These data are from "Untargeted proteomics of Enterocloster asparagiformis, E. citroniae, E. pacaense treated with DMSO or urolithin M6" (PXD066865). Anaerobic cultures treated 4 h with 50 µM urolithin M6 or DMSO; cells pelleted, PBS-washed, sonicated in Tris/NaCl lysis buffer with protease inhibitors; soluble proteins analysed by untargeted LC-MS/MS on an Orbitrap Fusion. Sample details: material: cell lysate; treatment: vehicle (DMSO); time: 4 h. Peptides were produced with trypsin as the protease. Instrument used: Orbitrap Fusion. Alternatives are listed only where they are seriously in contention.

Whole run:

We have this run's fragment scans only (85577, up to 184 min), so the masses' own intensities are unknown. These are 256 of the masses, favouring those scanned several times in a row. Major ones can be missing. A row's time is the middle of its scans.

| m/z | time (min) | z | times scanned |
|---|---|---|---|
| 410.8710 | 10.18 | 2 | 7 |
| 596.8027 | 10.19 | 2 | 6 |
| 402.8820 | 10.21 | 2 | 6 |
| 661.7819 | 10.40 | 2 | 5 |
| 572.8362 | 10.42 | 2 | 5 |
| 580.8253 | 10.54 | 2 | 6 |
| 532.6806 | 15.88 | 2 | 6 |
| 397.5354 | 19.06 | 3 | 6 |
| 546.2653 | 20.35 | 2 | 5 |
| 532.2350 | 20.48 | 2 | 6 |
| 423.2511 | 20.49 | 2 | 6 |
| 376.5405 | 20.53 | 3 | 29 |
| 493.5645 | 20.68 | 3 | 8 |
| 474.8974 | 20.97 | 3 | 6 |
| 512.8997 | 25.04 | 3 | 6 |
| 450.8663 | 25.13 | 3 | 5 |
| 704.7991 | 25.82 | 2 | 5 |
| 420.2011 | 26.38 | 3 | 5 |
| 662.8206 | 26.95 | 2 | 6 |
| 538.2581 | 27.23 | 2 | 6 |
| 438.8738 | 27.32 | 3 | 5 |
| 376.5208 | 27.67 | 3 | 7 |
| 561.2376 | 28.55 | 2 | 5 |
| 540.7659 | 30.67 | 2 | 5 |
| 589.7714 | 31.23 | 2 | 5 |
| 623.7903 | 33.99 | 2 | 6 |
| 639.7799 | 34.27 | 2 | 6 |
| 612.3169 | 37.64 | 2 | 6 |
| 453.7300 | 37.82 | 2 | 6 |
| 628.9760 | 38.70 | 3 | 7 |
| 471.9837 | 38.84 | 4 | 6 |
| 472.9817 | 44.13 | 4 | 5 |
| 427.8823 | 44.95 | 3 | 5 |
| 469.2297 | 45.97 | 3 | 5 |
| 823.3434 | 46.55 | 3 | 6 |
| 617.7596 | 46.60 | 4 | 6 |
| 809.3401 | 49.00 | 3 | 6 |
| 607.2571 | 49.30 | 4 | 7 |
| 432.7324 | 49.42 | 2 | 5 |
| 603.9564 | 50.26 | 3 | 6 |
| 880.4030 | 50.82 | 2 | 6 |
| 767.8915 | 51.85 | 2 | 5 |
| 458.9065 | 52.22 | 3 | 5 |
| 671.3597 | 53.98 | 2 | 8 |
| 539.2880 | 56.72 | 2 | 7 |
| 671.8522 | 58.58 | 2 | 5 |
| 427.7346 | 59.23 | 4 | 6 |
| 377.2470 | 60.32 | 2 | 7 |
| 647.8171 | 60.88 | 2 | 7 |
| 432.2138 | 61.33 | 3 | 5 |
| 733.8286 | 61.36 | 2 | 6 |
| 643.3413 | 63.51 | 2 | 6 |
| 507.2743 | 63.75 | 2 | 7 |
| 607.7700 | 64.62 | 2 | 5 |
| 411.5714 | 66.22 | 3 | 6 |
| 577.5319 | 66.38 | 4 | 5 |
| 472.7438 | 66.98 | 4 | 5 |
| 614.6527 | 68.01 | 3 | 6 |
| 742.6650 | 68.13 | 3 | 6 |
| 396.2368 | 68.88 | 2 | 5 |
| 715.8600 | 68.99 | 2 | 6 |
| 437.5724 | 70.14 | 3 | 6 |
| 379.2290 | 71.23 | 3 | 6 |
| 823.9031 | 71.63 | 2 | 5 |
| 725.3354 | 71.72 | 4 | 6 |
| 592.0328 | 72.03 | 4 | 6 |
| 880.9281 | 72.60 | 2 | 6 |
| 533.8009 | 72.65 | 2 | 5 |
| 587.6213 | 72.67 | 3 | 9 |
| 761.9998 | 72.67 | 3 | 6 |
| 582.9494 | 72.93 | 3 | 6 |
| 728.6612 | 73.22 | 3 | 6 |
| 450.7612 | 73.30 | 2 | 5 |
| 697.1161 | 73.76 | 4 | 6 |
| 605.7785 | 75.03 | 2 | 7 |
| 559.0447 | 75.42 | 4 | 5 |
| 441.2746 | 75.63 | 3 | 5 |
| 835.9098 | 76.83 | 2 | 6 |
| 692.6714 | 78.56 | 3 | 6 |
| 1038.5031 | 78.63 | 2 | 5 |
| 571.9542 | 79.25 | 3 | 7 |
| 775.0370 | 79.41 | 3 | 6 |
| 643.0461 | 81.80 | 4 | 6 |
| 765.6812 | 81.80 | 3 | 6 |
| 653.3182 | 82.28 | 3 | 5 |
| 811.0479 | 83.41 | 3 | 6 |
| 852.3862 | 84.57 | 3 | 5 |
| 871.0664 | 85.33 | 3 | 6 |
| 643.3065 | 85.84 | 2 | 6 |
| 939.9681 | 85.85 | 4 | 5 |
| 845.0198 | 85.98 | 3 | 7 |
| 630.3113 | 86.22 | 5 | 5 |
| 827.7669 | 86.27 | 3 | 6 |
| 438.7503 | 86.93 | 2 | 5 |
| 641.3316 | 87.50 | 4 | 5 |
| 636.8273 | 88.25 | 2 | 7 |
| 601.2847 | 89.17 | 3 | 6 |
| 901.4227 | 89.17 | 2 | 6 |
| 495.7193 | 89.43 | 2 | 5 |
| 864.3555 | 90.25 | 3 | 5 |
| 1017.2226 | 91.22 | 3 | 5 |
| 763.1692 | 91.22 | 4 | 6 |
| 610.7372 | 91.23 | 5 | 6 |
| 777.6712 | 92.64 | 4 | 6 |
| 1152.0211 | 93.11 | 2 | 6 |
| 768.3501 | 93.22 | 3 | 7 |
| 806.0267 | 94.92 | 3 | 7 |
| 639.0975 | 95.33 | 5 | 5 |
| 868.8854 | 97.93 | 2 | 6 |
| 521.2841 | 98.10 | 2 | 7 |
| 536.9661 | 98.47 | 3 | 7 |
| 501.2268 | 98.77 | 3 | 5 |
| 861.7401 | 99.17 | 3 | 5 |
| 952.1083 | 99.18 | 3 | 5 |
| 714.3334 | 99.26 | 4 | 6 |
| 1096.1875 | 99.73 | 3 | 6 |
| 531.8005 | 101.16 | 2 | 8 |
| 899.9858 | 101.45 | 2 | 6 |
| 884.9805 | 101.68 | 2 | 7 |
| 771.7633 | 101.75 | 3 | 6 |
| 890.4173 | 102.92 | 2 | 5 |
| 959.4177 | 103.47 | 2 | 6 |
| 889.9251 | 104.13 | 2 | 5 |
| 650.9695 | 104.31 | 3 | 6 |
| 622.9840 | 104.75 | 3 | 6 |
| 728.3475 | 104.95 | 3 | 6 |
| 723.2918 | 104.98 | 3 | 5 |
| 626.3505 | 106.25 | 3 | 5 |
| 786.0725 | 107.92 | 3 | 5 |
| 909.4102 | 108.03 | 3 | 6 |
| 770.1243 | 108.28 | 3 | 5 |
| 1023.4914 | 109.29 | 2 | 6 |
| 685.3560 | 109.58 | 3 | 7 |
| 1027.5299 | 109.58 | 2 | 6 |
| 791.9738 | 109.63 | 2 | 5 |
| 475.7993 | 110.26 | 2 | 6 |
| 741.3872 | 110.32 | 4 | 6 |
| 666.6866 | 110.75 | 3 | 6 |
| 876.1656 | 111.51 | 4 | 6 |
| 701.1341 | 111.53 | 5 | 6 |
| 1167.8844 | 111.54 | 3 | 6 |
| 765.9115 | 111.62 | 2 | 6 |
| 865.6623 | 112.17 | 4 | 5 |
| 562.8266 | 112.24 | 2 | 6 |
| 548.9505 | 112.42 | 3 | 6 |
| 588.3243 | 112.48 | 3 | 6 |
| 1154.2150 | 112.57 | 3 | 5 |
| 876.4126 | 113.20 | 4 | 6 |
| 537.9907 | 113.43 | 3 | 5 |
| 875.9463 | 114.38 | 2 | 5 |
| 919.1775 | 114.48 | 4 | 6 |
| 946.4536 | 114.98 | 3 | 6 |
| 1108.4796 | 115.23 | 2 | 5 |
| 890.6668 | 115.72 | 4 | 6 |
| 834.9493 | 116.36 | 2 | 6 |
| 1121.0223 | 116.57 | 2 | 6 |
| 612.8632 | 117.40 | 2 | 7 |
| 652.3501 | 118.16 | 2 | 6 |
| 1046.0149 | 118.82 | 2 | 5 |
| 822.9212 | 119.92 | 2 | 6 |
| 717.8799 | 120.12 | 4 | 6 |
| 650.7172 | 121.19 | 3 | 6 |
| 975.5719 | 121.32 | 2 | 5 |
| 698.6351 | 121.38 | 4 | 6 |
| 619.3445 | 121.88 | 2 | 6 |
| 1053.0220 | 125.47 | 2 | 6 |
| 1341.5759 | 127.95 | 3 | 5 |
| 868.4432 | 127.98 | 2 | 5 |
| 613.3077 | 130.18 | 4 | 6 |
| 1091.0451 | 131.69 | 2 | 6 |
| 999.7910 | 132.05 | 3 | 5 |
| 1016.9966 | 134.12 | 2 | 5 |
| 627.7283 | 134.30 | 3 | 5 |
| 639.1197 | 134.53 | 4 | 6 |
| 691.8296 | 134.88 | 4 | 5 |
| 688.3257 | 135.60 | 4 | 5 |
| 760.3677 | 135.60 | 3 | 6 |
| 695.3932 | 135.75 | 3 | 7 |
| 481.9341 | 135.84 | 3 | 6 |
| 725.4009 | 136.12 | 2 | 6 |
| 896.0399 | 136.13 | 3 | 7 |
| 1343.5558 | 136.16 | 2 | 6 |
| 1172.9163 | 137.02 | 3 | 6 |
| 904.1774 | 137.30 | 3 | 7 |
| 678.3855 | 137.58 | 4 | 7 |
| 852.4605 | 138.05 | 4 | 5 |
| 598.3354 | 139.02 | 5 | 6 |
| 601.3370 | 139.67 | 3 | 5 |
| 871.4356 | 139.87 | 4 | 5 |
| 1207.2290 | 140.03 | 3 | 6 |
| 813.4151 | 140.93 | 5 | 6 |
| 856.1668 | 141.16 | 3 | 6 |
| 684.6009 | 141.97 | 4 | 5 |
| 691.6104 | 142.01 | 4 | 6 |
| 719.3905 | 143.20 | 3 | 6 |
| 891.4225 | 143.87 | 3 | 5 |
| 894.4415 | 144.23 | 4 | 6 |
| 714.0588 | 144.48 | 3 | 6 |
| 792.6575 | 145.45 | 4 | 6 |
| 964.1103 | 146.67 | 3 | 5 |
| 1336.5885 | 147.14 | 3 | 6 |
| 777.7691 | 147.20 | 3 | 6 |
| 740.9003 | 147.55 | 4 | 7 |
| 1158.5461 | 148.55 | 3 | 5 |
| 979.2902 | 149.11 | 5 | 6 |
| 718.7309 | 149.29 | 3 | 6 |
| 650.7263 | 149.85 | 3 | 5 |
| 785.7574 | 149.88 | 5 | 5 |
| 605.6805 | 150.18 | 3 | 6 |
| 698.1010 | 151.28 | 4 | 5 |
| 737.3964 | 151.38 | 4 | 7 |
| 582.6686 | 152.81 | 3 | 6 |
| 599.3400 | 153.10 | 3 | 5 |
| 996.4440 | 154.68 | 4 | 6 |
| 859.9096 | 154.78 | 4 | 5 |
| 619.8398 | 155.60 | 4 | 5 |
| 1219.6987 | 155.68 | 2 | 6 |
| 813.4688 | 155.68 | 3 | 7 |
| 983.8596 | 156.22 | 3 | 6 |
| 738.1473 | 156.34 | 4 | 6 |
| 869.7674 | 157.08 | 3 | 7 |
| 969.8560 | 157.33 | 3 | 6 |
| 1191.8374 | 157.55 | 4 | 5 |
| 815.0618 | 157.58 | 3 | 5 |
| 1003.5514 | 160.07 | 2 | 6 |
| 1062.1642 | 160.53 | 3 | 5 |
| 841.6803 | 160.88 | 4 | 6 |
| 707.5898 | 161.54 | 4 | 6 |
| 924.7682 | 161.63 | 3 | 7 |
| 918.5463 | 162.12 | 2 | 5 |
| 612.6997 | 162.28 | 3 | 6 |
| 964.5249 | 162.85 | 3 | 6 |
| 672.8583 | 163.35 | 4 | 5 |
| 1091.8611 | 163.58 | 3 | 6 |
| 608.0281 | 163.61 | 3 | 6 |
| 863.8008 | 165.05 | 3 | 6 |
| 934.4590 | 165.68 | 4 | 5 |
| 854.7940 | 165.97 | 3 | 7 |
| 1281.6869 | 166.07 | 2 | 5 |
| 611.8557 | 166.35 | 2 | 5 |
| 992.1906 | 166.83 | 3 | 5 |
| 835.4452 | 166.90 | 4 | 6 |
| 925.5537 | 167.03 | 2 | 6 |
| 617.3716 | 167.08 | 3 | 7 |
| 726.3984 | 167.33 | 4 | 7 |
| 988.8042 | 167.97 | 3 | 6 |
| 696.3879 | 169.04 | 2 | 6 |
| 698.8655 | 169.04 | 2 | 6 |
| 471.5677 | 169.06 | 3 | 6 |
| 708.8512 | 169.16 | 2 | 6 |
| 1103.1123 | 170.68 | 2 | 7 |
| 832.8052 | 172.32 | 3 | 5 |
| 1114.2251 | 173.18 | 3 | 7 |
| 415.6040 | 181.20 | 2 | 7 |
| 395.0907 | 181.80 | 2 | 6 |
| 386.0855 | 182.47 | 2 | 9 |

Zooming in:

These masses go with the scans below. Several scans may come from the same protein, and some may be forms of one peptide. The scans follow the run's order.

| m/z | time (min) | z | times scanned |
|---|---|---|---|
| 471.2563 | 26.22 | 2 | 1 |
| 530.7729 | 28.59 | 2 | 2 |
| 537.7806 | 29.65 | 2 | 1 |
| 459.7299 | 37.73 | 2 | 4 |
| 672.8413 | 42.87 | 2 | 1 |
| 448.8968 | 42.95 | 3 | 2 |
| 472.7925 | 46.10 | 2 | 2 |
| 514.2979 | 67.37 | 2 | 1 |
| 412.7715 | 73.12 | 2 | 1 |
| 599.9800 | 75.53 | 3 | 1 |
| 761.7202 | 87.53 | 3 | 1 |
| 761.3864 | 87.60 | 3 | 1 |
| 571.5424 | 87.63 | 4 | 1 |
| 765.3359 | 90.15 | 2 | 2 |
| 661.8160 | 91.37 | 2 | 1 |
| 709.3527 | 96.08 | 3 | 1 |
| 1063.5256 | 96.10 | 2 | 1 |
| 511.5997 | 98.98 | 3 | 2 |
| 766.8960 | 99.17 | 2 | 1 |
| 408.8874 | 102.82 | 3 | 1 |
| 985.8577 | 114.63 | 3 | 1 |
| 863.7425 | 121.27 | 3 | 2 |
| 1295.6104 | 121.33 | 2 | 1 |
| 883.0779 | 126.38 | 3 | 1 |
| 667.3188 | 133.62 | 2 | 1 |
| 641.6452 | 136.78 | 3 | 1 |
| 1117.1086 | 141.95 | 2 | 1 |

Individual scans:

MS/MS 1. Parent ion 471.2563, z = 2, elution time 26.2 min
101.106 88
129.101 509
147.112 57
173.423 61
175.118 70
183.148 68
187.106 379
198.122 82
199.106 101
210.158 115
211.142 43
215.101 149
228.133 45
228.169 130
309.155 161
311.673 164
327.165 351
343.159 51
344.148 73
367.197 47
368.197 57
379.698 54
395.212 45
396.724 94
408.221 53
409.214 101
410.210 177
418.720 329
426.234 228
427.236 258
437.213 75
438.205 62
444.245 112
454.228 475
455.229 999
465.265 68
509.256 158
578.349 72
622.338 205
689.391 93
Sequences that fit: no confident match

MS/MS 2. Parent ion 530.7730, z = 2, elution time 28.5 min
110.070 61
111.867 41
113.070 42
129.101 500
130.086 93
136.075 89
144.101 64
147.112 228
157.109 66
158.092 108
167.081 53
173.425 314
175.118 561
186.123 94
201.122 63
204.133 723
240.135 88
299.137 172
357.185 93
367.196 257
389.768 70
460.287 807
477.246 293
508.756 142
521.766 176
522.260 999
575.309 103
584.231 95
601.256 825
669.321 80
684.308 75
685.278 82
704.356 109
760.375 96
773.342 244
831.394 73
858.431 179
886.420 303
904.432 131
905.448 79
Sequences that fit: {"RAEEDTALR": "almost certain, 99%"}
Source protein: a variant or close relative of Replication-associated recombination protein RarA (ABID13_003153, A0A3E2VKN9, Enterocloster citroniae)
Identified fragments: 175.118 y1 | 460.287 y4 | 575.309 y5 | 704.356 y6 | 904.432 y8 | 357.185 b3 | 601.256 b5 | 773.342 b7 | 886.420 b8 | 157.109 y1-H2O | 158.092 y1-NH3 | 584.231 b5-NH3 | 685.278 b6-NH3 | 858.431 a8 | 521.766 precursor-H2O²⁺ | 522.260 precursor-NH3²⁺

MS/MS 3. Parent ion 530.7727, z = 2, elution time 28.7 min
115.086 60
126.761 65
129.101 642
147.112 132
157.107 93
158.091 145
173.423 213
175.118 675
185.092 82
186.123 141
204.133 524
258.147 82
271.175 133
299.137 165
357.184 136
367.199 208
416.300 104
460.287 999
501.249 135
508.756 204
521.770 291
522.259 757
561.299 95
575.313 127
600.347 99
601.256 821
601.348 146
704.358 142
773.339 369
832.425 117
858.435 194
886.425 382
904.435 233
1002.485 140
Same precursor as scan 2 and at about the same time. Shared peaks include scan 2's b5, b7, b8, y1, y4, y5, y6 and y8.
Sequences that fit: {"RAEEDTALR": "almost certain, 99%"}
Source protein: a variant or close relative of Replication-associated recombination protein RarA (ABID13_003153, A0A3E2VKN9, Enterocloster citroniae)
Identified fragments: 175.118 y1 | 460.287 y4 | 575.313 y5 | 704.358 y6 | 904.435 y8 | 357.184 b3 | 601.256 b5 | 773.339 b7 | 886.425 b8 | 157.107 y1-H2O | 158.091 y1-NH3 | 271.175 y2-NH3 | 858.435 a8 | 521.770 precursor-H2O²⁺ | 522.259 precursor-NH3²⁺

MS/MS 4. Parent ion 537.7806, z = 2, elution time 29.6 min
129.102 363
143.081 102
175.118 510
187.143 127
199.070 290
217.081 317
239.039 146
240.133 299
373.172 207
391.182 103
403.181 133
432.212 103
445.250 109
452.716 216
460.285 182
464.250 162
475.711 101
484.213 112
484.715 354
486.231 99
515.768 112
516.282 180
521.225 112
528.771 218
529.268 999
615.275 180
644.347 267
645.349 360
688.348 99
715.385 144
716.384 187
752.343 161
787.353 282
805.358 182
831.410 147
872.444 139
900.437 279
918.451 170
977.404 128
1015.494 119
Sequences that fit: {"RAEEETALR": "almost certain, 99%"}
Source protein: Replication-associated recombination protein RarA (ABID13_003153, A0A3E2VKN9, Enterocloster citroniae)
Identified fragments: 175.118 y1 | 460.285 y4 | 918.451 y8 | 486.231 b4 | 615.275 b5 | 787.353 b7 | 900.437 b8 | 872.444 a8 | 528.771 precursor-H2O²⁺ | 529.268 precursor-NH3²⁺
Looks chimeric with: AATDAGAAAAQR, charge 2, m/z 537.27; its peaks: 143.081 b2 | 445.250 y4 | 516.282 y5 | 644.347 y7 | 715.385 y8

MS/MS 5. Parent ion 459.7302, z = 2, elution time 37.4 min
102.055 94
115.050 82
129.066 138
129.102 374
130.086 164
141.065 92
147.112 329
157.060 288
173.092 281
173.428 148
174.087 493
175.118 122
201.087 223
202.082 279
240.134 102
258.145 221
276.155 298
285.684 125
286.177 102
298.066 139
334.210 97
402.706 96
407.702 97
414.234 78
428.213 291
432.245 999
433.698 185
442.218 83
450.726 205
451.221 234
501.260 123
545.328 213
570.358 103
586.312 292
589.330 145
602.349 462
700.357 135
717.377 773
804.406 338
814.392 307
Sequences that fit: {"AEEETALR": "about even, 50%"}
Source protein: Replication-associated recombination protein RarA (ABID13_003153, A0A3E2VKN9, Enterocloster citroniae), if the peptide is right
Identified fragments: 175.118 y1 | 589.330 y5 | 201.087 b2 | 700.357 y6-H2O | 173.092 a2 | 450.726 precursor-H2O²⁺ | 451.221 precursor-NH3²⁺ | 102.055 Imm-E

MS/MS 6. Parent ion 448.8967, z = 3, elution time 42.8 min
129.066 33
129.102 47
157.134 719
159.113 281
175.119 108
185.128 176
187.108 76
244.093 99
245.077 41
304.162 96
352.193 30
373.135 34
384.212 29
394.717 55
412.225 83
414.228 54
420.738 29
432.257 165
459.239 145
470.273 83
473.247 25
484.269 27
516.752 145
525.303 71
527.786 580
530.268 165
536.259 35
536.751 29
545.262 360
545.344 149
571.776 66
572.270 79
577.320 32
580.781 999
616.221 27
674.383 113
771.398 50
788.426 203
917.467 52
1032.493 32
Sequences that fit: {"AIAGDENEIKER": "almost certain, 99%"}
Source protein: Phosphoglucomutase (CLOSTASPAR_06746, C0DBT9, [Clostridium] asparagiforme)
Identified fragments: 175.119 y1 | 304.162 y2 | 432.257 y3 | 545.344 y4 | 674.383 y5 | 788.426 y6 | 394.717 y6²⁺ | 917.467 y7 | 459.239 y7²⁺ | 1032.493 y8 | 516.752 y8²⁺ | 545.262 y9²⁺ | 580.781 y10²⁺ | 185.128 b2 | 771.398 y6-NH3 | 536.259 y9-H2O²⁺ | 536.751 y9-NH3²⁺ | 571.776 y10-H2O²⁺ | 572.270 y10-NH3²⁺ | 157.134 a2 | 129.066 int. AG | 244.093 int. EN | 245.077 int. DE | 373.135 int. ENE

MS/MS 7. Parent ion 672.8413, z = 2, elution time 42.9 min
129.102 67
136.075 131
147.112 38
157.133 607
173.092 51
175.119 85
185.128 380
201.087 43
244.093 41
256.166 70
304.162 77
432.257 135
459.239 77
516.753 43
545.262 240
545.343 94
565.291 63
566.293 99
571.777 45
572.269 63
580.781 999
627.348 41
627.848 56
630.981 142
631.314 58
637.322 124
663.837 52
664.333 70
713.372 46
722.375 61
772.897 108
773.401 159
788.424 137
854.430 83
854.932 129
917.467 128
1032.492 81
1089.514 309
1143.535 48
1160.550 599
The same neutral mass as scan 6, at another charge and at about the same time. Recurring here: scan 6's y4, y6, y7, y7²⁺, y8, y8²⁺, y9²⁺ and y10²⁺.
Sequences that fit: {"AIAGDENEIKER": "almost certain, 99%"}
Source protein: Phosphoglucomutase (CLOSTASPAR_06746, C0DBT9, [Clostridium] asparagiforme)
Identified fragments: 175.119 y1 | 304.162 y2 | 432.257 y3 | 545.343 y4 | 788.424 y6 | 917.467 y7 | 459.239 y7²⁺ | 1032.492 y8 | 516.753 y8²⁺ | 1089.514 y9 | 545.262 y9²⁺ | 1160.550 y10 | 580.781 y10²⁺ | 637.322 y11²⁺ | 185.128 b2 | 256.166 b3 | 1143.535 y10-NH3 | 571.777 y10-H2O²⁺ | 572.269 y10-NH3²⁺ | 157.133 a2 | 663.837 precursor-H2O²⁺ | 664.333 precursor-NH3²⁺ | 244.093 int. EN

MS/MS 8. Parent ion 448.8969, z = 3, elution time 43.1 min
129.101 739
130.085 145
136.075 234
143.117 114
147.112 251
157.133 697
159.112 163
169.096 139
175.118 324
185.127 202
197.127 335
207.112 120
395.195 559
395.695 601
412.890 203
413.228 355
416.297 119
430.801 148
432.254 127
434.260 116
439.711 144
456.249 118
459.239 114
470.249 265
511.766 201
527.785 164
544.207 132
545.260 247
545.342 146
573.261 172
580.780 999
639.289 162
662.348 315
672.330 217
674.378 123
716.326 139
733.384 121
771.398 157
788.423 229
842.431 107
The same precursor as scan 6 and at about the same time. The peaks in common include that scan's y1, y3, y4, y5, y6, y7²⁺, y9²⁺ and y10²⁺.
Sequences that fit: {"AIAGDENEIKER": "almost certain, 99%"}
Source protein: Phosphoglucomutase (CLOSTASPAR_06746, C0DBT9, [Clostridium] asparagiforme)
Identified fragments: 175.118 y1 | 432.254 y3 | 545.342 y4 | 674.378 y5 | 788.423 y6 | 459.239 y7²⁺ | 545.260 y9²⁺ | 580.780 y10²⁺ | 185.127 b2 | 771.398 y6-NH3 | 157.133 a2

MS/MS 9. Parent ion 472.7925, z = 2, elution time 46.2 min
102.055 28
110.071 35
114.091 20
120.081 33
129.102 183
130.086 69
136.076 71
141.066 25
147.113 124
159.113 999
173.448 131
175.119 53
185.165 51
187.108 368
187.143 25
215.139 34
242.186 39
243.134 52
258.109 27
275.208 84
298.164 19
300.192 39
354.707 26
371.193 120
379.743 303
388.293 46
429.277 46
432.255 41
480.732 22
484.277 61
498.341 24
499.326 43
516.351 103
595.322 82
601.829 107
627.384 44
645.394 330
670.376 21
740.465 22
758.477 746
Sequences that fit: {"SVIEQLKK": "almost certain, 99%"}
Source protein: DUF3842 family protein (CLOSTASPAR_01291, C0CWD7, [Clostridium] asparagiforme)
Identified fragments: 147.113 y1 | 275.208 y2 | 388.293 y3 | 516.351 y4 | 645.394 y5 | 758.477 y6 | 379.743 y6²⁺ | 429.277 y7²⁺ | 187.108 b2 | 300.192 b3 | 670.376 b6 | 129.102 y1-H2O | 130.086 y1-NH3 | 498.341 y4-H2O | 499.326 y4-NH3 | 627.384 y5-H2O | 740.465 y6-H2O | 159.113 a2 | 215.139 int. IE-CO | 242.186 int. LK | 243.134 int. IE | 258.109 int. EQ | 371.193 int. IEQ | 484.277 int. IEQL | 102.055 Imm-E

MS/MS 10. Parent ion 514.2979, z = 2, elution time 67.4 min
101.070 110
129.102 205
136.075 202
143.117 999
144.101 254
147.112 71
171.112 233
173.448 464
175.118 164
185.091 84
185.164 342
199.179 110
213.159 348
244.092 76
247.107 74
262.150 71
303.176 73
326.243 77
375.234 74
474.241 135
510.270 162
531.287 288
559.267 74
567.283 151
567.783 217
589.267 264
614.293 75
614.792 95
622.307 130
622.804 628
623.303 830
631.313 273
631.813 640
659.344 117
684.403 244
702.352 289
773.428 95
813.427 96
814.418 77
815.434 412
Sequences that fit: {"IVIIDGQGGR": "highly likely, 90%"}
Source protein: DUF3842 family protein (CLOSTASPAR_01291, C0CWD7, [Clostridium] asparagiforme)
Identified fragments: 175.118 y1 | 474.241 y5 | 589.267 y6 | 702.352 y7 | 815.434 y8 | 213.159 b2 | 326.243 b3 | 185.164 a2 | 101.070 Imm-Q

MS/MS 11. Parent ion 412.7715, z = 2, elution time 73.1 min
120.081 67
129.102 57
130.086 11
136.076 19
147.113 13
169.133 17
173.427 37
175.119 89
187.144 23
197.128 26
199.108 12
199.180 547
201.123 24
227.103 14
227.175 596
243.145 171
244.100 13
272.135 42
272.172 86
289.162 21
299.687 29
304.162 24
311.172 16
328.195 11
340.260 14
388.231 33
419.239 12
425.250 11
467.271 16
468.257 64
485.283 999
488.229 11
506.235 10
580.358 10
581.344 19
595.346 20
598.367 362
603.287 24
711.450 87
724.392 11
Sequences that fit: {"ILIPVNR": "highly likely, 90%", "LIIPVNR": "less likely, 10%"}
Mass alone cannot separate the I and L versions.
Source protein: DUF3842 family protein (CLOSTASPAR_01291, C0CWD7, [Clostridium] asparagiforme)
Identified fragments, taking the likeliest candidate: 175.119 y1 | 289.162 y2 | 388.231 y3 | 485.283 y4 | 243.145 y4²⁺ | 598.367 y5 | 299.687 y5²⁺ | 711.450 y6 | 227.175 b2 | 340.260 b3 | 272.135 y2-NH3 | 467.271 y4-H2O | 468.257 y4-NH3 | 581.344 y5-NH3 | 199.180 a2 | 169.133 int. PV-CO | 197.128 int. PV | 311.172 int. PVN

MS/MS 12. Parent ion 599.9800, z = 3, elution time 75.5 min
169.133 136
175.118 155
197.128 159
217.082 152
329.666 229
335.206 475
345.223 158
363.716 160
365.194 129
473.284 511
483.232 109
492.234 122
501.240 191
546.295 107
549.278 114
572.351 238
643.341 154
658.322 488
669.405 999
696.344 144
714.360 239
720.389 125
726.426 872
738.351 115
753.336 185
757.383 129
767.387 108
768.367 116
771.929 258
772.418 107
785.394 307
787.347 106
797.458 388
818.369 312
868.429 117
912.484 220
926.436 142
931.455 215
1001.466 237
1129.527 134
Sequences that fit: {"NLHTTFATDAGPVQAVR": "almost certain, 99%"}
Source protein: ABC transporter, ATP-binding protein (CLOSTASPAR_05383, C0D7Y6, [Clostridium] asparagiforme)
Identified fragments: 175.118 y1 | 345.223 y3 | 473.284 y4 | 572.351 y5 | 669.405 y6 | 335.206 y6²⁺ | 726.426 y7 | 363.716 y7²⁺ | 797.458 y8 | 912.484 y9 | 365.194 b3 | 714.360 b6 | 785.394 b7 | 1001.466 b9 | 501.240 b9²⁺ | 1129.527 b11 | 549.278 b5-H2O | 696.344 b6-H2O | 767.387 b7-H2O | 768.367 b7-NH3 | 868.429 b8-H2O | 492.234 b9-H2O²⁺ | 169.133 int. PV-CO | 197.128 int. PV | 217.082 int. TD

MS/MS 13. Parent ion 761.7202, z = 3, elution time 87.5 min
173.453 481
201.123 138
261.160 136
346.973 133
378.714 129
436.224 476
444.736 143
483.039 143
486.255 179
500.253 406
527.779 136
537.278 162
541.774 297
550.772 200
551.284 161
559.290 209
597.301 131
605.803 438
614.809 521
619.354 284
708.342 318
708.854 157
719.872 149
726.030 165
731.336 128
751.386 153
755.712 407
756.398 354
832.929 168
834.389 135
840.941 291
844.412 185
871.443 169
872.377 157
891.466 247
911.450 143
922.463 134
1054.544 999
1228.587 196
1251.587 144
Sequences that fit: {"RLSVYHDQTQPLIEYYEK isolated at M+1": "almost certain, 99%"}
Source protein: Adenylate kinase (adk, C0CVG6, [Clostridium] asparagiforme)
Identified fragments: 731.336 y5 | 844.412 y6 | 1054.544 y8 | 527.779 y8²⁺ | 619.354 b5 | 378.714 b6²⁺ | 871.443 b7 | 436.224 b7²⁺ | 500.253 b8²⁺ | 550.772 b9²⁺ | 1228.587 b10 | 614.809 b10²⁺ | 719.872 b12²⁺ | 840.941 b14²⁺ | 922.463 b15²⁺ | 541.774 b9-H2O²⁺ | 605.803 b10-H2O²⁺ | 755.712 precursor-NH3³⁺ | 201.123 int. LS

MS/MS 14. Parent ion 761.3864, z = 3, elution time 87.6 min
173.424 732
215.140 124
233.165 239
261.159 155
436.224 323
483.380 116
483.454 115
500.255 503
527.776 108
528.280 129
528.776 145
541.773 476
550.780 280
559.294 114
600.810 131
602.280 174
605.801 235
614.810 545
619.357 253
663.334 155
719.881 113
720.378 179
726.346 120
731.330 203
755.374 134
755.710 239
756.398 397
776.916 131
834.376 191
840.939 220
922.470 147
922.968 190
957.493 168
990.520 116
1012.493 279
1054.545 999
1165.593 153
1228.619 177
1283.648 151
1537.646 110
Sequences that fit: {"RLSVYHDQTQPLIEYYEK": "almost certain, 99%"}
Source protein: Adenylate kinase (adk, C0CVG6, [Clostridium] asparagiforme)
Identified fragments: 602.280 y4 | 731.330 y5 | 957.493 y7 | 1054.545 y8 | 527.776 y8²⁺ | 1283.648 y10 | 619.357 b5 | 436.224 b7²⁺ | 500.255 b8²⁺ | 550.780 b9²⁺ | 1228.619 b10 | 614.810 b10²⁺ | 663.334 b11²⁺ | 719.881 b12²⁺ | 840.939 b14²⁺ | 922.470 b15²⁺ | 541.773 b9-H2O²⁺ | 605.801 b10-H2O²⁺ | 755.710 precursor-NH3³⁺ | 528.280 y8²⁺+i | 720.378 b12²⁺+i | 922.968 b15²⁺+i

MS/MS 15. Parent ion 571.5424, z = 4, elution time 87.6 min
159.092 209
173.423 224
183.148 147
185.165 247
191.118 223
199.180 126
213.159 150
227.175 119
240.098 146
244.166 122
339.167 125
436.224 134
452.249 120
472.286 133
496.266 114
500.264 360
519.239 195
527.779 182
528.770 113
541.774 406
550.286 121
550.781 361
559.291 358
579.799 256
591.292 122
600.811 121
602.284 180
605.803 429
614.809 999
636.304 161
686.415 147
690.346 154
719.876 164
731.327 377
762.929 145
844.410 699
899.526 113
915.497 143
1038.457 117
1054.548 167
Sequences that fit: {"RLSVYHDQTQPLIEYYEK isolated at M+1": "highly likely, 90%"}
Source protein: Adenylate kinase (adk, C0CVG6, [Clostridium] asparagiforme)
Identified fragments: 602.284 y4 | 731.327 y5 | 844.410 y6 | 1054.548 y8 | 527.779 y8²⁺ | 436.224 b7²⁺ | 550.781 b9²⁺ | 614.809 b10²⁺ | 719.876 b12²⁺ | 541.774 b9-H2O²⁺ | 605.803 b10-H2O²⁺ | 199.180 int. LI-CO | 227.175 int. LI

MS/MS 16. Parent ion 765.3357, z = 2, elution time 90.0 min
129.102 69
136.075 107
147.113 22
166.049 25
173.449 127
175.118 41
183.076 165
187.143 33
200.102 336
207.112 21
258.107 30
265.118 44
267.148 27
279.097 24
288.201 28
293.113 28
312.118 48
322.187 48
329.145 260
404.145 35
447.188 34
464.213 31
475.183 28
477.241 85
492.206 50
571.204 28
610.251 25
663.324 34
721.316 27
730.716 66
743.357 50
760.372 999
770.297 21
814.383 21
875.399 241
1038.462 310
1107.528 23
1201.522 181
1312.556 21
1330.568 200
Sequences that fit: {"AQEYYDPWSNTR": "almost certain, 99%"}
Source protein: Replication-associated recombination protein RarA (ABID13_003153, A0A3E2VKN9, Enterocloster citroniae)
Identified fragments: 175.118 y1 | 477.241 y4 | 663.324 y5 | 760.372 y6 | 875.399 y7 | 1038.462 y8 | 1201.522 y9 | 1330.568 y10 | 200.102 b2 | 329.145 b3 | 492.206 b4 | 770.297 b6 | 1312.556 y10-H2O | 183.076 b2-NH3 | 312.118 b3-NH3 | 475.183 b4-NH3 | 464.213 a4 | 258.107 int. QE | 265.118 int. EY-CO | 279.097 int. YD | 293.113 int. EY | 571.204 int. EYYD | 136.075 Imm-Y

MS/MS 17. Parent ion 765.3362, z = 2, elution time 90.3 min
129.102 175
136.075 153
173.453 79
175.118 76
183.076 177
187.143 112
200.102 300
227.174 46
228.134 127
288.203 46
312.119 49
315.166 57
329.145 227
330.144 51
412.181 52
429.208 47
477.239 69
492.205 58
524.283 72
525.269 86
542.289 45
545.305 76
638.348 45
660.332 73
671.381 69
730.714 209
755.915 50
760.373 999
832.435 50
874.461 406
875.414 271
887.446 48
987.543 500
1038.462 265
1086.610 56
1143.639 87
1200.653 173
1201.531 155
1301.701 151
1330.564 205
The same precursor as scan 16 and at about the same time. Recurring here: that scan's b3, b4, y1, y4, y6, y8, y9 and y10.
Sequences that fit: {"AQEYYDPWSNTR": "almost certain, 99%"}
Source protein: Replication-associated recombination protein RarA (ABID13_003153, A0A3E2VKN9, Enterocloster citroniae)
Identified fragments: 175.118 y1 | 477.239 y4 | 760.373 y6 | 1038.462 y8 | 1201.531 y9 | 1330.564 y10 | 200.102 b2 | 329.145 b3 | 492.205 b4 | 183.076 b2-NH3 | 312.119 b3-NH3 | 136.075 Imm-Y

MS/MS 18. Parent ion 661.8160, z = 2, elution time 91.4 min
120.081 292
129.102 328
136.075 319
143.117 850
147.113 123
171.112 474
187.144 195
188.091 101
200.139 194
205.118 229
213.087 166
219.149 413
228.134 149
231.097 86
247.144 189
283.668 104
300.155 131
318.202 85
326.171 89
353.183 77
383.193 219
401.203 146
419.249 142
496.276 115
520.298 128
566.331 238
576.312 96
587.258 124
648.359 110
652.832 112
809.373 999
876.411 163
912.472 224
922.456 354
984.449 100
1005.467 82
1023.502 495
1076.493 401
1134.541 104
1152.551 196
Sequences that fit: {"FVAEAEDWEVK": "highly likely, 90%"}
Source protein: Cell division protein ZapA (CLOSTASPAR_05291, C0D7P4, [Clostridium] asparagiforme)
Identified fragments: 147.113 y1 | 876.411 y7 | 1076.493 y9 | 247.144 b2 | 129.102 y1-H2O | 219.149 a2 | 120.081 Imm-F

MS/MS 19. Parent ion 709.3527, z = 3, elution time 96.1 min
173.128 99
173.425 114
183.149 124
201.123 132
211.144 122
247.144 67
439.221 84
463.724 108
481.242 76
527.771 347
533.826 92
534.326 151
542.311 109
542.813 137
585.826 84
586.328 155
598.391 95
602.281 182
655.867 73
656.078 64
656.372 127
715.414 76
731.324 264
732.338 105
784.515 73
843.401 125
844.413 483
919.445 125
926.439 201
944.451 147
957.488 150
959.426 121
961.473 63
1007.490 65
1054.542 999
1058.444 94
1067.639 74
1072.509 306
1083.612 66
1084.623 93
Compared with scan 14, the neutral mass is about 156.10 Da lighter. Shared peaks include that scan's y4, y5, y7, y8 and y8²⁺. Moved by the same mass: scan 14's b10 to 1072.509 (b9 here).
Sequences that fit: {"LSVYHDQTQPLIEYYEK": "almost certain, 99%"}
Source protein: Adenylate kinase (adk, C0CVG6, [Clostridium] asparagiforme)
Identified fragments: 439.221 y3 | 602.281 y4 | 731.324 y5 | 844.413 y6 | 957.488 y7 | 1054.542 y8 | 527.771 y8²⁺ | 201.123 b2 | 843.401 b7 | 944.451 b8 | 1072.509 b9 | 926.439 b8-H2O | 463.724 b8-H2O²⁺ | 173.128 a2 | 183.149 int. PL-CO | 211.144 int. PL

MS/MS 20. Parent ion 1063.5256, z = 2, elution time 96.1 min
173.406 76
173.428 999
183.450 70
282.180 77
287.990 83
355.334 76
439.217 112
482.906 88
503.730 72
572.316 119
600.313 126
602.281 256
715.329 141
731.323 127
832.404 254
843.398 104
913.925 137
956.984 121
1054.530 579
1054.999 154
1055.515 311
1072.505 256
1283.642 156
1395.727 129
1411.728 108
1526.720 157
Same neutral mass as scan 19, at another charge and at about the same time. Recurring here: that scan's b7, b9, y3, y4, y5 and y8.
Sequences that fit: {"LSVYHDQTQPLIEYYEK": "almost certain, 99%"}
Source protein: Adenylate kinase (adk, C0CVG6, [Clostridium] asparagiforme)
Identified fragments: 439.217 y3 | 602.281 y4 | 731.323 y5 | 1054.530 y8 | 1283.642 y10 | 1411.728 y11 | 1526.720 y12 | 832.404 y13²⁺ | 913.925 y14²⁺ | 600.313 b5 | 715.329 b6 | 843.398 b7 | 1072.505 b9 | 1395.727 b12 | 282.180 b3-H2O | 572.316 a5 | 1054.999 precursor-NH3²⁺

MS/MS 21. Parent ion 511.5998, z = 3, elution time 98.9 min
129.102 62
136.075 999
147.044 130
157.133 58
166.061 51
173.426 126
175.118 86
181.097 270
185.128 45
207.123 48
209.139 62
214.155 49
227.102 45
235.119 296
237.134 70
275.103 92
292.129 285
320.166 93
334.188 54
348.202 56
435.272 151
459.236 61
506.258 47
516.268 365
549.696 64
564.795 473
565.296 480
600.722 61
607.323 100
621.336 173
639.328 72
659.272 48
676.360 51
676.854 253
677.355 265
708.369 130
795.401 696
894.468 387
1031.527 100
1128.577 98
Sequences that fit: {"YQIPHVSTGDIFR": "almost certain, 99%"}
Source protein: Adenylate kinase (adk, C0CVG6, [Clostridium] asparagiforme)
Identified fragments: 175.118 y1 | 435.272 y3 | 607.323 y5 | 708.369 y6 | 795.401 y7 | 894.468 y8 | 1031.527 y9 | 516.268 y9²⁺ | 1128.577 y10 | 564.795 y10²⁺ | 621.336 y11²⁺ | 292.129 b2 | 639.328 b5 | 320.166 b5²⁺ | 676.360 y12-H2O²⁺ | 676.854 y12-NH3²⁺ | 275.103 b2-NH3 | 207.123 int. PH-CO | 209.139 int. HV-CO | 235.119 int. PH | 237.134 int. HV | 334.188 int. PHV | 348.202 int. IPH | 136.075 Imm-Y | 565.296 y10²⁺+i | 677.355 y12-NH3²⁺+i

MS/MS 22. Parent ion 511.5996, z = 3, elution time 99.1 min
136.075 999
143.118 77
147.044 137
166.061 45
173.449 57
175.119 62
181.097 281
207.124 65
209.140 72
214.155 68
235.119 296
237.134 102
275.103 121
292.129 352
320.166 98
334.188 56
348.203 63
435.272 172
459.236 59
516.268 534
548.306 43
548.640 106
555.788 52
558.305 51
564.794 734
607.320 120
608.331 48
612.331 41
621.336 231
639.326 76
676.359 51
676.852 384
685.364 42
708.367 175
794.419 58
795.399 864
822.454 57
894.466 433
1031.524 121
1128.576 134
Same precursor as scan 21 and at about the same time. Shared peaks include scan 21's y6, y7, y8, y9, y9²⁺, y10, y10²⁺ and y11²⁺.
Sequences that fit: {"YQIPHVSTGDIFR": "almost certain, 99%"}
Source protein: Adenylate kinase (adk, C0CVG6, [Clostridium] asparagiforme)
Identified fragments: 175.119 y1 | 435.272 y3 | 607.320 y5 | 708.367 y6 | 795.399 y7 | 894.466 y8 | 1031.524 y9 | 516.268 y9²⁺ | 1128.576 y10 | 564.794 y10²⁺ | 621.336 y11²⁺ | 685.364 y12²⁺ | 292.129 b2 | 639.326 b5 | 320.166 b5²⁺ | 555.788 y10-H2O²⁺ | 612.331 y11-H2O²⁺ | 676.359 y12-H2O²⁺ | 676.852 y12-NH3²⁺ | 275.103 b2-NH3 | 207.124 int. PH-CO | 209.140 int. HV-CO | 235.119 int. PH | 237.134 int. HV | 334.188 int. PHV | 348.203 int. IPH | 136.075 Imm-Y

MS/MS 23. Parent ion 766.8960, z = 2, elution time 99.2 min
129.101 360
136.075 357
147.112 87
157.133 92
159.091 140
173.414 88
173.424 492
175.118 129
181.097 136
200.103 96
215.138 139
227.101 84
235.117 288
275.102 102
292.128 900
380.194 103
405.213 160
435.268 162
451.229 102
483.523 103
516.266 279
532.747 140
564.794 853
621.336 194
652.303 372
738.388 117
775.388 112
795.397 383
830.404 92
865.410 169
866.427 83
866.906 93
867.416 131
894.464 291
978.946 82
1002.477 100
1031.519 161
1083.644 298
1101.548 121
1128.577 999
The same neutral mass as scan 21, in a different charge state and at about the same time. Shared peaks include that scan's y3, y7, y8, y9, y9²⁺, y10, y10²⁺ and y11²⁺.
Sequences that fit: {"YQIPHVSTGDIFR": "almost certain, 99%"}
Source protein: Adenylate kinase (adk, C0CVG6, [Clostridium] asparagiforme)
Identified fragments: 175.118 y1 | 435.268 y3 | 795.397 y7 | 894.464 y8 | 1031.519 y9 | 516.266 y9²⁺ | 1128.577 y10 | 564.794 y10²⁺ | 621.336 y11²⁺ | 292.128 b2 | 405.213 b3 | 738.388 b6 | 275.102 b2-NH3 | 235.117 int. PH | 136.075 Imm-Y

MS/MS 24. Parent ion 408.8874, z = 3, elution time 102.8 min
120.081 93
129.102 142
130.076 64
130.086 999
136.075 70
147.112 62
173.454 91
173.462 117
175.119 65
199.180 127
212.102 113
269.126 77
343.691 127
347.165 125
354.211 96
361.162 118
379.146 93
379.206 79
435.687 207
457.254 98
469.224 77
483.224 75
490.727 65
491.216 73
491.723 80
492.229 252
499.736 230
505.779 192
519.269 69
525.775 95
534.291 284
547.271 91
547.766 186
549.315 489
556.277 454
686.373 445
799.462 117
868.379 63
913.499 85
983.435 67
Sequences that fit: no confident match

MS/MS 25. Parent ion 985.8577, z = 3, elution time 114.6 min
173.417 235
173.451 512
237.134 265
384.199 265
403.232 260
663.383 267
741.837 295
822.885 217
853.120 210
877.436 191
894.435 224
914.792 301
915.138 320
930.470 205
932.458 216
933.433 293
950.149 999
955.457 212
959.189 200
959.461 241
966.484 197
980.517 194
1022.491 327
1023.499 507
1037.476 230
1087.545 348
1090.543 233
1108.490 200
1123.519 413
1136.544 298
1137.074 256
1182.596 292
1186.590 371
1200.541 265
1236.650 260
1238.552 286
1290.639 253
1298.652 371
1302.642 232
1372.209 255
Sequences that fit: none found

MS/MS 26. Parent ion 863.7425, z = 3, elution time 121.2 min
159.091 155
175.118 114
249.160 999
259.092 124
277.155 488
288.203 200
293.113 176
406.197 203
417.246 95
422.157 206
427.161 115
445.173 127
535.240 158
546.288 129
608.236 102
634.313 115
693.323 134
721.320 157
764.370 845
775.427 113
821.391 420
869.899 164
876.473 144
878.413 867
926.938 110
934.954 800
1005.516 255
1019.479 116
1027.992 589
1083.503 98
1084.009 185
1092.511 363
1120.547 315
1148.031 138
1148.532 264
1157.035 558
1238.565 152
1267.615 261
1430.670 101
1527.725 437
Sequences that fit: {"IYEEWLNNPYFDETTKEELR": "almost certain, 99%"}
Source protein: Phosphoglucomutase (CLOSTASPAR_06746, C0DBT9, [Clostridium] asparagiforme)
Identified fragments: 175.118 y1 | 288.203 y2 | 417.246 y3 | 546.288 y4 | 775.427 y6 | 876.473 y7 | 1005.516 y8 | 1120.547 y9 | 1267.615 y10 | 634.313 y10²⁺ | 1430.670 y11 | 1527.725 y12 | 764.370 y12²⁺ | 821.391 y13²⁺ | 878.413 y14²⁺ | 934.954 y15²⁺ | 1027.992 y16²⁺ | 1092.511 y17²⁺ | 1157.035 y18²⁺ | 1238.565 y19²⁺ | 277.155 b2 | 406.197 b3 | 535.240 b4 | 721.320 b5 | 869.899 y14-NH3²⁺ | 1019.479 y16-NH3²⁺ | 1083.503 y17-H2O²⁺ | 1084.009 y17-NH3²⁺ | 1148.031 y18-H2O²⁺ | 1148.532 y18-NH3²⁺ | 249.160 a2 | 693.323 a5 | 259.092 int. EE | 293.113 int. YE | 422.157 int. YEE | 427.161 int. EEW-H2O | 445.173 int. EEW | 608.236 int. YEEW | 159.091 Imm-W

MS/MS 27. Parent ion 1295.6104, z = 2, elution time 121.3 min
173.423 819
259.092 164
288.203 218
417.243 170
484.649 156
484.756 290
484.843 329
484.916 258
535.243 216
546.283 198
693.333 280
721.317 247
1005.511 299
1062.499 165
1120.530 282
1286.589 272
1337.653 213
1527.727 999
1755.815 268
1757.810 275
Sequences that fit: {"IYEEWLNNPYFDETTKEELR isolated at M+1": "highly likely, 90%"}
Source protein: Phosphoglucomutase (CLOSTASPAR_06746, C0DBT9, [Clostridium] asparagiforme)
Identified fragments: 288.203 y2 | 417.243 y3 | 546.283 y4 | 1005.511 y8 | 1120.530 y9 | 1527.727 y12 | 1755.815 y14 | 535.243 b4 | 721.317 b5 | 1062.499 b8 | 1286.589 precursor-NH3²⁺ | 259.092 int. EE

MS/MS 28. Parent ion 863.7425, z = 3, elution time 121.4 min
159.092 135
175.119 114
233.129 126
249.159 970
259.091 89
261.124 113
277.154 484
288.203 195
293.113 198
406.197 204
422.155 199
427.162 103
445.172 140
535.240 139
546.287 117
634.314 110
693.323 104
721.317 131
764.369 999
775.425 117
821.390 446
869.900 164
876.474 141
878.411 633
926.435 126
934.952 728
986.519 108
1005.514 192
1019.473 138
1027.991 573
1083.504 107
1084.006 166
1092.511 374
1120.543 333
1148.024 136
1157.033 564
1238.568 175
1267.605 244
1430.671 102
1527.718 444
Same precursor as scan 26 and at about the same time. The peaks in common include that scan's y12²⁺, y13²⁺, y14²⁺, y15²⁺, y16²⁺, y17²⁺, y18²⁺ and y19²⁺.
Sequences that fit: {"IYEEWLNNPYFDETTKEELR": "almost certain, 99%"}
Source protein: Phosphoglucomutase (CLOSTASPAR_06746, C0DBT9, [Clostridium] asparagiforme)
Identified fragments: 175.119 y1 | 288.203 y2 | 546.287 y4 | 775.425 y6 | 876.474 y7 | 1005.514 y8 | 1120.543 y9 | 1267.605 y10 | 634.314 y10²⁺ | 1430.671 y11 | 1527.718 y12 | 764.369 y12²⁺ | 821.390 y13²⁺ | 878.411 y14²⁺ | 934.952 y15²⁺ | 1027.991 y16²⁺ | 1092.511 y17²⁺ | 1157.033 y18²⁺ | 1238.568 y19²⁺ | 277.154 b2 | 406.197 b3 | 535.240 b4 | 721.317 b5 | 869.900 y14-NH3²⁺ | 926.435 y15-NH3²⁺ | 1019.473 y16-NH3²⁺ | 1083.504 y17-H2O²⁺ | 1084.006 y17-NH3²⁺ | 1148.024 y18-H2O²⁺ | 249.159 a2 | 693.323 a5 | 233.129 int. PY-CO | 259.091 int. EE | 261.124 int. PY | 293.113 int. YE | 422.155 int. YEE | 427.162 int. EEW-H2O | 445.172 int. EEW | 159.092 Imm-W

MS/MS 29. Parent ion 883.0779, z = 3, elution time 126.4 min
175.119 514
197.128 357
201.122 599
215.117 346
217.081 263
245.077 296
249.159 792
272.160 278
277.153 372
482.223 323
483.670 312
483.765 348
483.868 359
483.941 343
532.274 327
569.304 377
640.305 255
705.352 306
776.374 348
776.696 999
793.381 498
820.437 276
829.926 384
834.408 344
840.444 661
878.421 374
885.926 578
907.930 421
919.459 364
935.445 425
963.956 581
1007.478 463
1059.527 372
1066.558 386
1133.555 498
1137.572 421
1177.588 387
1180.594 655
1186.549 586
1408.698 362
Sequences that fit: {"IYEEWLNNPYFDETTK[+58.0055]EELR": "less likely, 35%"}
Source protein: Phosphoglucomutase (CLOSTASPAR_06746, C0DBT9, [Clostridium] asparagiforme), if the peptide is right
Identified fragments: 175.119 y1 | 532.274 y8²⁺ | 793.381 y12²⁺ | 963.956 y15²⁺ | 277.153 b2 | 834.408 b6 | 249.159 a2

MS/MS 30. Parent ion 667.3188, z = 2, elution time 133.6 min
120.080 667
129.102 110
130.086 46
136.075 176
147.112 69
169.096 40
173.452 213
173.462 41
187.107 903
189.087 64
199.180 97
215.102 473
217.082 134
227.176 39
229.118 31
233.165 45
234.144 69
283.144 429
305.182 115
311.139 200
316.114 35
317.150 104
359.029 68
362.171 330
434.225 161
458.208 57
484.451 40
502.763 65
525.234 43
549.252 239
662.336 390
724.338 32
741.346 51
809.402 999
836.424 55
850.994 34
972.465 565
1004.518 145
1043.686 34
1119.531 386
Sequences that fit: {"DVFYFLDEASK": "almost certain, 99%"}
Source protein: Replication-associated recombination protein RarA (ABID13_003153, A0A3E2VKN9, Enterocloster citroniae)
Identified fragments: 147.112 y1 | 234.144 y2 | 305.182 y3 | 434.225 y4 | 549.252 y5 | 662.336 y6 | 809.402 y7 | 972.465 y8 | 1119.531 y9 | 215.102 b2 | 362.171 b3 | 525.234 b4 | 129.102 y1-H2O | 130.086 y1-NH3 | 187.107 a2 | 229.118 int. LD | 283.144 int. FY-CO | 311.139 int. FY | 316.114 int. DEA | 458.208 int. FYF | 120.080 Imm-F | 136.075 Imm-Y

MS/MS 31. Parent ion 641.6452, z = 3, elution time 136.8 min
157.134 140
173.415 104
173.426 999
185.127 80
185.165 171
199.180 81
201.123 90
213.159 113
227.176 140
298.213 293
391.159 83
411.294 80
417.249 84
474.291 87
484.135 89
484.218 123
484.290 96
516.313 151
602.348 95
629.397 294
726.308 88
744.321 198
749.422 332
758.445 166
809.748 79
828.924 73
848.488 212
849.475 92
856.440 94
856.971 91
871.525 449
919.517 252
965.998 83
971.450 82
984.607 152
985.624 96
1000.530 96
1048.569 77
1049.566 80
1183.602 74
Sequences that fit: {"QVDGTQDMEAVFQDIVK": "highly likely, 90%"}
Source protein: Adenylate kinase (adk, C0CVG6, [Clostridium] asparagiforme)
Identified fragments: 474.291 y4 | 602.348 y5 | 749.422 y6 | 848.488 y7 | 919.517 y8 | 1048.569 y9 | 744.321 b7 | 726.308 b7-H2O | 391.159 int. FQD | 1049.566 y9+i
Looks chimeric with: IVVNKEELEELLVELR, charge 3, m/z 642.37; its peaks: 213.159 b2 | 417.249 y3 | 516.313 y4 | 629.397 y5 | 871.525 y7

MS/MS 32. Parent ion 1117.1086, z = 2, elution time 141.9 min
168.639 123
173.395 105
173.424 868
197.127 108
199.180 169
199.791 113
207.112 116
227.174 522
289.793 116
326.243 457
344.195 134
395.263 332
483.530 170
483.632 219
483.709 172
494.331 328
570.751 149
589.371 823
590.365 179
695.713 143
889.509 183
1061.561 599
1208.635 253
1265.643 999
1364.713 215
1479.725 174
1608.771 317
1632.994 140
Sequences that fit: {"LLVISVEDVGFGDTQAPVFVK": "almost certain, 99%"}
Source protein: Replication-associated recombination protein RarA (ABID13_003153, A0A3E2VKN9, Enterocloster citroniae)
Identified fragments: 589.371 y5 | 889.509 y8 | 1061.561 y10 | 1208.635 y11 | 1265.643 y12 | 1364.713 y13 | 1479.725 y14 | 1608.771 y15 | 227.174 b2 | 326.243 b3 | 199.180 a2 | 197.127 int. PV | 344.195 int. PVF

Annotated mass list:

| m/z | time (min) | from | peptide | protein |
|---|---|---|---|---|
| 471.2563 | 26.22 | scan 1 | unknown | - |
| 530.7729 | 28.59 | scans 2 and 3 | RAEEDTALR | a variant or close relative of Replication-associated recombination protein RarA (A0A3E2VKN9) |
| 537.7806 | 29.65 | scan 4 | RAEEETALR | Replication-associated recombination protein RarA (A0A3E2VKN9) |
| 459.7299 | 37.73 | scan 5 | AEEETALR (only a guess) | Replication-associated recombination protein RarA (A0A3E2VKN9), if the peptide is right |
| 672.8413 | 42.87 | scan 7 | AIAGDENEIKER | Phosphoglucomutase (C0DBT9) |
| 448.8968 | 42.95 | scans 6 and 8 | AIAGDENEIKER | Phosphoglucomutase (C0DBT9) |
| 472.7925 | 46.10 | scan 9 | SVIEQLKK | DUF3842 family protein (C0CWD7) |
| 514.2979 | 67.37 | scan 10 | IVIIDGQGGR | DUF3842 family protein (C0CWD7) |
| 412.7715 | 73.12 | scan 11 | ILIPVNR | DUF3842 family protein (C0CWD7) |
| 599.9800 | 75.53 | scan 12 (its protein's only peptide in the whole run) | NLHTTFATDAGPVQAVR | ABC transporter, ATP-binding protein (C0D7Y6) (rests on one peptide) |
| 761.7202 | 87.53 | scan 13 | RLSVYHDQTQPLIEYYEK isolated at M+1 | adk |
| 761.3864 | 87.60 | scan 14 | RLSVYHDQTQPLIEYYEK | adk |
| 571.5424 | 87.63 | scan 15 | RLSVYHDQTQPLIEYYEK isolated at M+1 | adk |
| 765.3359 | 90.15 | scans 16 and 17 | AQEYYDPWSNTR | Replication-associated recombination protein RarA (A0A3E2VKN9) |
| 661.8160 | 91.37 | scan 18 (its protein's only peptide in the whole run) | FVAEAEDWEVK | Cell division protein ZapA (C0D7P4) (rests on one peptide) |
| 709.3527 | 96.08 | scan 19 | LSVYHDQTQPLIEYYEK | adk |
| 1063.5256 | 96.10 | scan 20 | LSVYHDQTQPLIEYYEK | adk |
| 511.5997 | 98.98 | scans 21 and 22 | YQIPHVSTGDIFR | adk |
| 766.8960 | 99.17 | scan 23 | YQIPHVSTGDIFR | adk |
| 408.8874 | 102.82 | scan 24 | unknown | - |
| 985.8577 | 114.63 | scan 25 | unknown | - |
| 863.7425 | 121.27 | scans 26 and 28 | IYEEWLNNPYFDETTKEELR | Phosphoglucomutase (C0DBT9) |
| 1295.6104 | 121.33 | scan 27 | IYEEWLNNPYFDETTKEELR isolated at M+1 | Phosphoglucomutase (C0DBT9) |
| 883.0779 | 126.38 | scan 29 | IYEEWLNNPYFDETTK[+58.0055]EELR (only a guess) | Phosphoglucomutase (C0DBT9), if the peptide is right |
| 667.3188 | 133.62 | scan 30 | DVFYFLDEASK | Replication-associated recombination protein RarA (A0A3E2VKN9) |
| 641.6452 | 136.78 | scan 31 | QVDGTQDMEAVFQDIVK | adk |
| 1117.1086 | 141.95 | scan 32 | LLVISVEDVGFGDTQAPVFVK | Replication-associated recombination protein RarA (A0A3E2VKN9) |

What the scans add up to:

- Scans 2, 3, 4, 16, 17, 30 and 32: 5 peptides of Replication-associated recombination protein RarA (ABID13_003153, A0A3E2VKN9, Enterocloster citroniae) or of its close relatives. Scan 5 may belong here too.
- Scans 6, 7, 8, 26, 27 and 28: 2 peptides of Phosphoglucomutase (CLOSTASPAR_06746, C0DBT9, [Clostridium] asparagiforme). These scans cover residues 7-38 of its 55 residues. Scan 29 may belong here too.
- Scans 9, 10 and 11: 3 peptides of DUF3842 family protein (CLOSTASPAR_01291, C0CWD7, [Clostridium] asparagiforme). These scans cover residues 3-12, 16-23 and 100-106 of its 140 residues.
- Scans 13, 14, 15, 19, 20, 21, 22, 23 and 31: 4 peptides of Adenylate kinase (adk, C0CVG6, [Clostridium] asparagiforme). These scans cover residues 46-58, 193-210 and 216-232 of its 236 residues.